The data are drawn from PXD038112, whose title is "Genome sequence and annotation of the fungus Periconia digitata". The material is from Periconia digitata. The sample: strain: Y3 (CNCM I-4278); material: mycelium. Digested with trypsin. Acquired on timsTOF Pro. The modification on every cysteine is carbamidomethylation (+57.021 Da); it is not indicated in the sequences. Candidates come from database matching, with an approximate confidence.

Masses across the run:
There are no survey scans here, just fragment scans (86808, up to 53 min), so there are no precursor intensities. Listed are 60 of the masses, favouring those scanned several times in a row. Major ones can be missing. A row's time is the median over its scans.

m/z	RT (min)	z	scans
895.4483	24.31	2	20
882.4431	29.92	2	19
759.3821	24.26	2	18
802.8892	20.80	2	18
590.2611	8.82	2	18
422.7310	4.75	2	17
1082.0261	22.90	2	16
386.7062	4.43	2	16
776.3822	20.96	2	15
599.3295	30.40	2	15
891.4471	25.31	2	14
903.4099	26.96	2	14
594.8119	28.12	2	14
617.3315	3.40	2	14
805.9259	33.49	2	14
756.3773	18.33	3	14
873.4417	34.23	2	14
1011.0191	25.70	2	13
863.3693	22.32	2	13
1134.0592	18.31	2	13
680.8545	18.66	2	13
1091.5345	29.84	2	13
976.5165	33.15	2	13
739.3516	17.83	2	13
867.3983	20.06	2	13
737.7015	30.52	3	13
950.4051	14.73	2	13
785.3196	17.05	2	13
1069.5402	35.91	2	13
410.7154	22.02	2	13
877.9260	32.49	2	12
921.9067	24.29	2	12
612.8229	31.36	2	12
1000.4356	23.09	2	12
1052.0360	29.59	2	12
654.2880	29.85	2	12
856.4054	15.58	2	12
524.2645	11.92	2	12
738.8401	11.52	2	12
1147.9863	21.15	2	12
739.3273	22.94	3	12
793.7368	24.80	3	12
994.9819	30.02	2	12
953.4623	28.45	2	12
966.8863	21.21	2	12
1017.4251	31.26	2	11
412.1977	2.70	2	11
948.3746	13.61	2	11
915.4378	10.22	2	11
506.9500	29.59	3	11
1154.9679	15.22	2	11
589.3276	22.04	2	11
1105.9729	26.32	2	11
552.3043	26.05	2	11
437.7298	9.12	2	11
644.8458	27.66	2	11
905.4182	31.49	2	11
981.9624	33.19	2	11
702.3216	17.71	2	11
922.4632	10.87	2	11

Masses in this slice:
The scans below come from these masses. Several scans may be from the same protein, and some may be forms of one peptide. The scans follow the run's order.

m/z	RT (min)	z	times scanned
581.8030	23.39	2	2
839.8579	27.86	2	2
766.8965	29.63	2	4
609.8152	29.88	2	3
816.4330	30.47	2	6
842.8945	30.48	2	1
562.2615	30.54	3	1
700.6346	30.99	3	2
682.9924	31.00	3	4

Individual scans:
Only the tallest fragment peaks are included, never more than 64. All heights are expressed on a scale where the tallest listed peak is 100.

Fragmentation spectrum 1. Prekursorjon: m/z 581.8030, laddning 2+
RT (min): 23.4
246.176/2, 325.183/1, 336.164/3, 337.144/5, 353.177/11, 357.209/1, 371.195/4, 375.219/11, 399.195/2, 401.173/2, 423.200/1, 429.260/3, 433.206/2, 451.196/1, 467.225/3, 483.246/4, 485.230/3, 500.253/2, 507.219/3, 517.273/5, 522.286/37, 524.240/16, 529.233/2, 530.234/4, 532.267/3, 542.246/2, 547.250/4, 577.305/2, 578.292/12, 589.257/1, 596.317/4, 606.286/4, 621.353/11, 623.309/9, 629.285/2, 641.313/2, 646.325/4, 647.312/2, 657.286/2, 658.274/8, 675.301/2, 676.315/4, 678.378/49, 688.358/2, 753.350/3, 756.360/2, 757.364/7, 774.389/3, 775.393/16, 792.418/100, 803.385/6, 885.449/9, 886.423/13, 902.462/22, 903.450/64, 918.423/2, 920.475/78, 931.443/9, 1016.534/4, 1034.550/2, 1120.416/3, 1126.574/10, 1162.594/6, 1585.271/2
Possible peptides:
  EIQNGVFEVK, confident
What each peak is:
| m/z | ion |
|---|---|
| 246.176 | y2 |
| 353.177 | b3-H2O |
| 357.209 | y3-H2O |
| 375.219 | y3 |
| 399.195 | internal QNGV |
| 433.206 | internal GVFE |
| 467.225 | b4-H2O |
| 485.230 | b4 |
| 522.286 | y4 |
| 524.240 | b5-H2O |
| 542.246 | b5 |
| 621.353 | y5 |
| 623.309 | b6-H2O |
| 641.313 | b6 |
| 678.378 | y6 |
| 775.393 | y7-NH3 |
| 792.418 | y7 |
| 902.462 | y8-H2O |
| 903.450 | y8-NH3 |
| 920.475 | y8 |
| 1016.534 | y9-NH3 |
| 1162.594 | precursor |

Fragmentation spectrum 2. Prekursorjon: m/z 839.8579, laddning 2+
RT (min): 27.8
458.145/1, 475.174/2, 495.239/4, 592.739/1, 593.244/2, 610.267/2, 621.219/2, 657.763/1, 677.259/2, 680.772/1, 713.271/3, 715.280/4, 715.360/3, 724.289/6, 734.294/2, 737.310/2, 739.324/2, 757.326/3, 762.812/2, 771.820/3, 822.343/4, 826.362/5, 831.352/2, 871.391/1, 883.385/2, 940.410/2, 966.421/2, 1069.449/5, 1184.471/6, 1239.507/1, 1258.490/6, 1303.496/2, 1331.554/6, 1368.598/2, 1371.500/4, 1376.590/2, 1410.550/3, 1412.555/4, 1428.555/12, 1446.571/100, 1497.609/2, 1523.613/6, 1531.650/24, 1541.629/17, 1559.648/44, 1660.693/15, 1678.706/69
Possible peptides:
  STNGDTHLGGEDFDIT, confident
What each peak is:
| m/z | ion |
|---|---|
| 458.145 | b5-NH3 |
| 475.174 | b5 |
| 495.239 | y4 |
| 592.739 | b12++ |
| 610.267 | y5 |
| 657.763 | b13-NH3++ |
| 713.271 | b7 |
| 715.280 | b14-NH3++ |
| 737.310 | y14-NH3++ |
| 771.820 | b15-NH3++ |
| 826.362 | b8 |
| 831.352 | precursor-NH3++ |
| 883.385 | b9 |
| 940.410 | b10 |
| 966.421 | y9 |
| 1069.449 | b11 |
| 1184.471 | b12 |
| 1331.554 | b13 |
| 1376.590 | y13 |
| 1428.555 | b14-H2O |
| 1446.571 | b14 |
| 1531.650 | a15 |
| 1541.629 | b15-H2O |
| 1559.648 | b15 |
| 1678.706 | precursor |

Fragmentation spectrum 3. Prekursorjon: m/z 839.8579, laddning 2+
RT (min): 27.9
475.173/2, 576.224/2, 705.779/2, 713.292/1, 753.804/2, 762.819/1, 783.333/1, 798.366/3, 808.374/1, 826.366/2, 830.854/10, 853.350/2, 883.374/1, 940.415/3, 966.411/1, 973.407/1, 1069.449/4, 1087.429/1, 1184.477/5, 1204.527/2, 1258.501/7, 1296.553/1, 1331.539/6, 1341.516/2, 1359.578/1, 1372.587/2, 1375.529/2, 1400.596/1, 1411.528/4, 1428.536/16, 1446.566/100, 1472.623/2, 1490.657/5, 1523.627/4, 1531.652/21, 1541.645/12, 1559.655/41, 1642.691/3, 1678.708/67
Same precursor as scan 2 and at about the same time. Recurring here: that scan's b8, b9, b10, b11, b12, b13, b14 and b15.
Possible peptides:
  STNGDTHLGGEDFDIT, confident
What each peak is:
| m/z | ion |
|---|---|
| 475.173 | b5 |
| 576.224 | b6 |
| 713.292 | b7 |
| 798.366 | a8 |
| 808.374 | b8-H2O |
| 826.366 | b8 |
| 830.854 | precursor-H2O++ |
| 853.350 | y8 |
| 883.374 | b9 |
| 940.415 | b10 |
| 1069.449 | b11 |
| 1184.477 | b12 |
| 1204.527 | y11 |
| 1331.539 | b13 |
| 1446.566 | b14 |
| 1472.623 | y14-H2O |
| 1490.657 | y14 |
| 1531.652 | a15 |
| 1541.645 | b15-H2O |
| 1559.655 | b15 |
| 1678.708 | precursor |

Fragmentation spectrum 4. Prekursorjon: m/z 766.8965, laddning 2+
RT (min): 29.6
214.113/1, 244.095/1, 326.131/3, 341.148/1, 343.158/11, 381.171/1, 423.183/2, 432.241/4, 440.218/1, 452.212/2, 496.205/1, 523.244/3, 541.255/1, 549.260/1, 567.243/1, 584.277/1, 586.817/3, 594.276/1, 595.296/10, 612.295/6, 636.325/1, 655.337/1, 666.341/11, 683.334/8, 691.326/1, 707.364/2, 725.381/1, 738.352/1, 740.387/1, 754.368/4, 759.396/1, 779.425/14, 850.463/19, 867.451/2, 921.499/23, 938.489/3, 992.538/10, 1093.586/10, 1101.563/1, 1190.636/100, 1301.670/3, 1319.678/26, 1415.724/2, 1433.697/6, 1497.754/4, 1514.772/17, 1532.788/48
Possible peptides:
  VNEPTAAALAYGLDK, confident
What each peak is:
| m/z | ion |
|---|---|
| 326.131 | b3-NH3 |
| 343.158 | b3 |
| 423.183 | b4-NH3 |
| 432.241 | y4 |
| 523.244 | b5-H2O |
| 541.255 | b5 |
| 586.817 | y12-H2O++ |
| 612.295 | b6 |
| 655.337 | a7 |
| 666.341 | y6 |
| 683.334 | b7 |
| 754.368 | b8 |
| 779.425 | y7 |
| 850.463 | y8 |
| 867.451 | b9 |
| 921.499 | y9 |
| 938.489 | b10 |
| 992.538 | y10 |
| 1093.586 | y11 |
| 1101.563 | b11 |
| 1190.636 | y12 |
| 1301.670 | y13-H2O |
| 1319.678 | y13 |
| 1532.788 | precursor |

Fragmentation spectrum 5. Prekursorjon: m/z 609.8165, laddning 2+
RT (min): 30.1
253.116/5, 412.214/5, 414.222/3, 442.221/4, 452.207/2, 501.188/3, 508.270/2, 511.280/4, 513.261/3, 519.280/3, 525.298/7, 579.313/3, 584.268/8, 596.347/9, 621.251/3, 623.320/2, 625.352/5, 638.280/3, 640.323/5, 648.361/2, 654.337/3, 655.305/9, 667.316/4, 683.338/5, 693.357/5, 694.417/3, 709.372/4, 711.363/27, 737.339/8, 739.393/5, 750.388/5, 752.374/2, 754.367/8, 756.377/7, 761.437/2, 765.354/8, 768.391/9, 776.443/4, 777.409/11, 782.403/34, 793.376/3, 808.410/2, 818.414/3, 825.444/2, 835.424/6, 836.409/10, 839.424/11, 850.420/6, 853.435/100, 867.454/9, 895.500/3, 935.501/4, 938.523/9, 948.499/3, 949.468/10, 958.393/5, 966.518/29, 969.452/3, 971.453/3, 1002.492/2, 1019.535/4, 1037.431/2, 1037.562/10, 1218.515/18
Possible peptides:
  VVNEPTAAALAY, confident
What each peak is:
| m/z | ion |
|---|---|
| 253.116 | y2 |
| 412.214 | internal PTAAA |
| 442.221 | b4 |
| 508.270 | y5 |
| 525.298 | internal PTAAAL |
| 579.313 | y6 |
| 640.323 | b6 |
| 693.357 | b7-H2O |
| 711.363 | b7 |
| 777.409 | y8 |
| 782.403 | b8 |
| 825.444 | a9 |
| 835.424 | b9-H2O |
| 836.409 | b9-NH3 |
| 853.435 | b9 |
| 938.523 | a10 |
| 948.499 | b10-H2O |
| 966.518 | b10 |
| 1002.492 | y10-H2O |
| 1019.535 | b11-H2O |
| 1037.562 | b11 |

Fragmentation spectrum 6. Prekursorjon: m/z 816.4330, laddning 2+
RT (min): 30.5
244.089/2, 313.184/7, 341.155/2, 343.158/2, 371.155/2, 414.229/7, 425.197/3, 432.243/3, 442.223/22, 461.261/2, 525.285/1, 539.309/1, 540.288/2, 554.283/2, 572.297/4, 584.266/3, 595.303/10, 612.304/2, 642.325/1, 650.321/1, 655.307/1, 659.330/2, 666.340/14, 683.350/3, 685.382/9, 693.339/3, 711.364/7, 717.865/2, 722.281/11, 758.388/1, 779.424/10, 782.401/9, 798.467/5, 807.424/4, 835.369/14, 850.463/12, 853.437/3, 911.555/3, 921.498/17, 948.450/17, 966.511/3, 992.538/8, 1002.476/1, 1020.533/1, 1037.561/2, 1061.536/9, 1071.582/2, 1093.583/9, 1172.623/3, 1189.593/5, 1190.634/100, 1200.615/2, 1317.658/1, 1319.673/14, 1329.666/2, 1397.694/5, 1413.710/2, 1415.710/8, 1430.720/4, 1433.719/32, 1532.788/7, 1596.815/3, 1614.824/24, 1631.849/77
Compared with scan 4, this peptide measures about 99.07 Da heavier. Shared peaks include that scan's y6, y7, y8, y9, y10, y11, y12 and y13. Shifted by that mass: scan 4's b3 to 442.223 (b4 here), b6 to 711.364 (b7 here), b7 to 782.401 (b8 here), b8 to 853.437 (b9 here), b9 to 966.511 (b10 here).
Possible peptides:
  VVNEPTAAALAYGLDK, confident
What each peak is:
| m/z | ion |
|---|---|
| 244.089 | internal NE |
| 313.184 | b3 |
| 343.158 | internal VNE |
| 414.229 | y4-H2O |
| 425.197 | b4-NH3 |
| 432.243 | y4 |
| 442.223 | b4 |
| 595.303 | y5 |
| 666.340 | y6 |
| 711.364 | b7 |
| 758.388 | y15-NH3++ |
| 779.424 | y7 |
| 782.401 | b8 |
| 807.424 | precursor-H2O++ |
| 850.463 | y8 |
| 853.437 | b9 |
| 921.498 | y9 |
| 966.511 | b10 |
| 992.538 | y10 |
| 1020.533 | b11-NH3 |
| 1037.561 | b11 |
| 1093.583 | y11 |
| 1172.623 | y12-H2O |
| 1190.634 | y12 |
| 1200.615 | b12 |
| 1319.673 | y13 |
| 1415.710 | y14-H2O |
| 1433.719 | y14 |
| 1532.788 | y15 |
| 1631.849 | precursor |

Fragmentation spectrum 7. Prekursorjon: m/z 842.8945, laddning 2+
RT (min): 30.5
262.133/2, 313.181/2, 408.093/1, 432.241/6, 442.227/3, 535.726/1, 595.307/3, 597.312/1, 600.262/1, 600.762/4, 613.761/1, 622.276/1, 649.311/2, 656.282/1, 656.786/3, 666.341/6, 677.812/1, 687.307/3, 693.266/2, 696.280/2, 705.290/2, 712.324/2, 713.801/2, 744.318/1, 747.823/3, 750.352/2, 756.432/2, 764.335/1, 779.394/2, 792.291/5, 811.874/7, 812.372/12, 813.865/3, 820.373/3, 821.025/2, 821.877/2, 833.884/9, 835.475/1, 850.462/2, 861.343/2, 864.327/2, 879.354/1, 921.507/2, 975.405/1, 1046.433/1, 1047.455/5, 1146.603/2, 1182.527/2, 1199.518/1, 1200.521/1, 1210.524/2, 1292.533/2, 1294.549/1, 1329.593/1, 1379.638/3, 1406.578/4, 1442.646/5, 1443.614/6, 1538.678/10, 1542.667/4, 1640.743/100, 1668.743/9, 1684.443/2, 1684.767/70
Possible peptides: not identified

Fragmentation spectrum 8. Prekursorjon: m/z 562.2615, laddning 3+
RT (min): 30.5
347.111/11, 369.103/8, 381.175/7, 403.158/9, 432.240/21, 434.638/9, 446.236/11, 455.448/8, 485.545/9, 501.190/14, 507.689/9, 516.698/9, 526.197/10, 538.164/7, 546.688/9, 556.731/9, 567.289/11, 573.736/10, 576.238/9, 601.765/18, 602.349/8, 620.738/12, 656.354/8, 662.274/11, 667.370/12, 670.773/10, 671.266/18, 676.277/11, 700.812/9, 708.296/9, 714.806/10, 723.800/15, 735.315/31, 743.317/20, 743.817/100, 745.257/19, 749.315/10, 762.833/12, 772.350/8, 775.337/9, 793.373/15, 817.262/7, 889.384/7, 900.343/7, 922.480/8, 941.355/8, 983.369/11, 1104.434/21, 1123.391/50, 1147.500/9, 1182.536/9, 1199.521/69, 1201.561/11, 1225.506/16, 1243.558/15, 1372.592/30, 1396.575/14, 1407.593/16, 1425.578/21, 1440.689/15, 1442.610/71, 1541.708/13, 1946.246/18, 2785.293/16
Possible peptides:
  VVNEPTAAALAYGLDK plus an iron(III) ion in place of three protons (+52.911 Da), site not determined, doubtful
  NLKGGSDEEEGHKER, doubtful
Different peptides fit this precursor.
What each peak is for the leading candidate:
| m/z | ion |
|---|---|
| 432.240 | y4 |
| 735.315 | y14-NH3++ |
| 743.817 | y14++ |
| 793.373 | y15++ |
| 1372.592 | y13 |

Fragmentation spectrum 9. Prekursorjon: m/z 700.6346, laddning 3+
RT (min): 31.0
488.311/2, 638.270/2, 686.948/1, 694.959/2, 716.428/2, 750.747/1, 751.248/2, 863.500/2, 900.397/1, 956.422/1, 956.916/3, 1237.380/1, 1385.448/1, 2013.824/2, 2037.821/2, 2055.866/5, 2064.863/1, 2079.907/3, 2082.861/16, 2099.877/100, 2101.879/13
Possible peptides:
  STNGDTHLGGEDFDITLVR with an iron(III) ion in place of three protons (+52.911 Da); the site is not settled, tentative
What each peak is:
| m/z | ion |
|---|---|
| 488.311 | y4 |
| 694.959 | precursor-NH3+++ |
| 716.428 | y6 |
| 863.500 | y7 |
| 956.422 | y17++ |
| 1237.380 | b12 |
| 2099.877 | precursor |

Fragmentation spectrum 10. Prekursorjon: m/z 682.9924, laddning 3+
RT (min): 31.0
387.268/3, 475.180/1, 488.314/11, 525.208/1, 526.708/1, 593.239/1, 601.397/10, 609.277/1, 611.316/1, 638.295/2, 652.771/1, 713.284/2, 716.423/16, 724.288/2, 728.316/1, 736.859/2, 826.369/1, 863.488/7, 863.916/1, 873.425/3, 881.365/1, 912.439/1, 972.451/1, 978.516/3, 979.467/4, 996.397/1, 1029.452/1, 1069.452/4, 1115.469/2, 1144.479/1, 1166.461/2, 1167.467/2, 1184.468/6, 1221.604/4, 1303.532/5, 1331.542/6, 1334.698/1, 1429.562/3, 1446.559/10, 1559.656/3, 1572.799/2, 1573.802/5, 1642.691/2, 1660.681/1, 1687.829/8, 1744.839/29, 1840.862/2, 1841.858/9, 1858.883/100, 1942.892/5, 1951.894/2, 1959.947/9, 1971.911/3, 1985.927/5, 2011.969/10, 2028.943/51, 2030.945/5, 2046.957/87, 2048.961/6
Against scan 2, the neutral mass is about 368.25 Da heavier. The peaks in common include that scan's b5, b7, b8, b11, b12, b13, b14 and b15. Moved by the same mass: scan 2's y4 to 863.488 (y7 here), y5 to 978.516 (y8 here), y9 to 1334.698 (y12 here), y13 to 1744.839 (y16 here).
Possible peptides:
  STNGDTHLGGEDFDITLVR, confident
What each peak is:
| m/z | ion |
|---|---|
| 387.268 | y3 |
| 475.180 | b5 |
| 488.314 | y4 |
| 526.708 | b11-NH3++ |
| 601.397 | y5 |
| 611.316 | y11++ |
| 713.284 | b7 |
| 716.423 | y6 |
| 826.369 | b8 |
| 863.488 | y7 |
| 863.916 | y16-H2O++ |
| 978.516 | y8 |
| 1069.452 | b11 |
| 1166.461 | b12-H2O |
| 1167.467 | b12-NH3 |
| 1184.468 | b12 |
| 1221.604 | y11 |
| 1331.542 | b13 |
| 1334.698 | y12 |
| 1429.562 | b14-NH3 |
| 1446.559 | b14 |
| 1559.656 | b15 |
| 1572.799 | y14 |
| 1642.691 | b16-H2O |
| 1660.681 | b16 |
| 1687.829 | y15 |
| 1744.839 | y16 |
| 1840.862 | y17-H2O |
| 1841.858 | y17-NH3 |
| 1858.883 | y17 |
| 1942.892 | y18-NH3 |
| 1959.947 | y18 |
| 2046.957 | precursor |

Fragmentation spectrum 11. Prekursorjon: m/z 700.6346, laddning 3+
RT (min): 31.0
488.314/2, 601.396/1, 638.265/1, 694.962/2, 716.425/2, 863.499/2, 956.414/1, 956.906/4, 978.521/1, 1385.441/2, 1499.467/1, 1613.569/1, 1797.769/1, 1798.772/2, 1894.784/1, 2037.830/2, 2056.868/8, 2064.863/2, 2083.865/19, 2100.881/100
Possible peptides:
  STNGDTHLGGEDFDITLVR with an iron(III) ion in place of three protons (+52.911 Da); the site is not settled, tentative
What each peak is:
| m/z | ion |
|---|---|
| 488.314 | y4 |
| 601.396 | y5 |
| 694.962 | precursor-NH3+++ |
| 716.425 | y6 |
| 863.499 | y7 |
| 956.414 | y17++ |
| 978.521 | y8 |
| 1499.467 | b14 |
| 1797.769 | y16 |
| 1798.772 | y16 isotope |
| 1894.784 | y17-NH3 |

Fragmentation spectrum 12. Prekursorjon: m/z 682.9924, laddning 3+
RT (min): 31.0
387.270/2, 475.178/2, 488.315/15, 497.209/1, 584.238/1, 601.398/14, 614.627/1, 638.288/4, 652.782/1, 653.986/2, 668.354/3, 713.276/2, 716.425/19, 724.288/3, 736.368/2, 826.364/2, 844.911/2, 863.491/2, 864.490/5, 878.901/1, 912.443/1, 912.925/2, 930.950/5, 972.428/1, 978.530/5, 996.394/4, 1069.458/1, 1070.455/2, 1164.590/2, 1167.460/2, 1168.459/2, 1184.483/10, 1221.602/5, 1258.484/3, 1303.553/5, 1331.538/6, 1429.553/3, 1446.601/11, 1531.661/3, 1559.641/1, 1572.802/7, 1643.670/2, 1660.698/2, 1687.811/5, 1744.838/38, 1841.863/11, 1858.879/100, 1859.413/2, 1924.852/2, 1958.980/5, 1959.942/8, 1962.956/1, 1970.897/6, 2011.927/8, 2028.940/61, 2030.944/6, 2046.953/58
Same precursor as scan 10 and at about the same time. Recurring here: that scan's y7, y8, y11, y14, y15, y16, y17 and y18.
Possible peptides:
  STNGDTHLGGEDFDITLVR, confident
What each peak is:
| m/z | ion |
|---|---|
| 387.270 | y3 |
| 475.178 | b5 |
| 488.315 | y4 |
| 584.238 | b12-NH3++ |
| 601.398 | y5 |
| 713.276 | b7 |
| 716.425 | y6 |
| 736.368 | y13++ |
| 826.364 | b8 |
| 863.491 | y7 |
| 978.530 | y8 |
| 1069.458 | b11 |
| 1164.590 | y10 |
| 1167.460 | b12-NH3 |
| 1168.459 | b12-NH3 isotope |
| 1184.483 | b12 |
| 1221.602 | y11 |
| 1303.553 | a13 |
| 1331.538 | b13 |
| 1429.553 | b14-NH3 |
| 1531.661 | a15 |
| 1559.641 | b15 |
| 1572.802 | y14 |
| 1643.670 | b16-NH3 |
| 1660.698 | b16 |
| 1687.811 | y15 |
| 1744.838 | y16 |
| 1841.863 | y17-NH3 |
| 1858.879 | y17 |
| 1959.942 | y18 |
| 2046.953 | precursor |

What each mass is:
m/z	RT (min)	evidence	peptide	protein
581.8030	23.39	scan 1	EIQNGVFEVK	Iron-sulfur cluster biogenesis chaperone, mitochondrial (A0A9W4UK86)
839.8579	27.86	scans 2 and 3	STNGDTHLGGEDFDIT	Iron-sulfur cluster biogenesis chaperone, mitochondrial (A0A9W4UK86)
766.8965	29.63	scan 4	VNEPTAAALAYGLDK	Iron-sulfur cluster biogenesis chaperone, mitochondrial (A0A9W4UK86)
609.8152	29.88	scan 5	VVNEPTAAALAY	Iron-sulfur cluster biogenesis chaperone, mitochondrial (A0A9W4UK86)
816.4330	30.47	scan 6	VVNEPTAAALAYGLDK	Iron-sulfur cluster biogenesis chaperone, mitochondrial (A0A9W4UK86)
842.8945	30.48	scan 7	not assigned	-
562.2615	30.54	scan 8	VVNEPTAAALAYGLDK plus an iron(III) ion in place of three protons (+52.911 Da), site not determined (only a guess)	Iron-sulfur cluster biogenesis chaperone, mitochondrial (A0A9W4UK86), if the peptide is right
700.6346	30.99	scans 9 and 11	STNGDTHLGGEDFDITLVR and an iron(III) ion in place of three protons (+52.911 Da), position not fixed by the fragments (only a guess)	Iron-sulfur cluster biogenesis chaperone, mitochondrial (A0A9W4UK86), if the peptide is right
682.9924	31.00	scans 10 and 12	STNGDTHLGGEDFDITLVR	Iron-sulfur cluster biogenesis chaperone, mitochondrial (A0A9W4UK86)

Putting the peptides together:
- Scans 1, 2, 3, 4, 5, 6, 10 and 12: 6 peptides of Iron-sulfur cluster biogenesis chaperone, mitochondrial (PDIGIT_LOCUS10318, A0A9W4UK86). These scans cover residues 214-229 and 251-279 of its 675 residues. Scans 8, 9 and 11 may belong here too.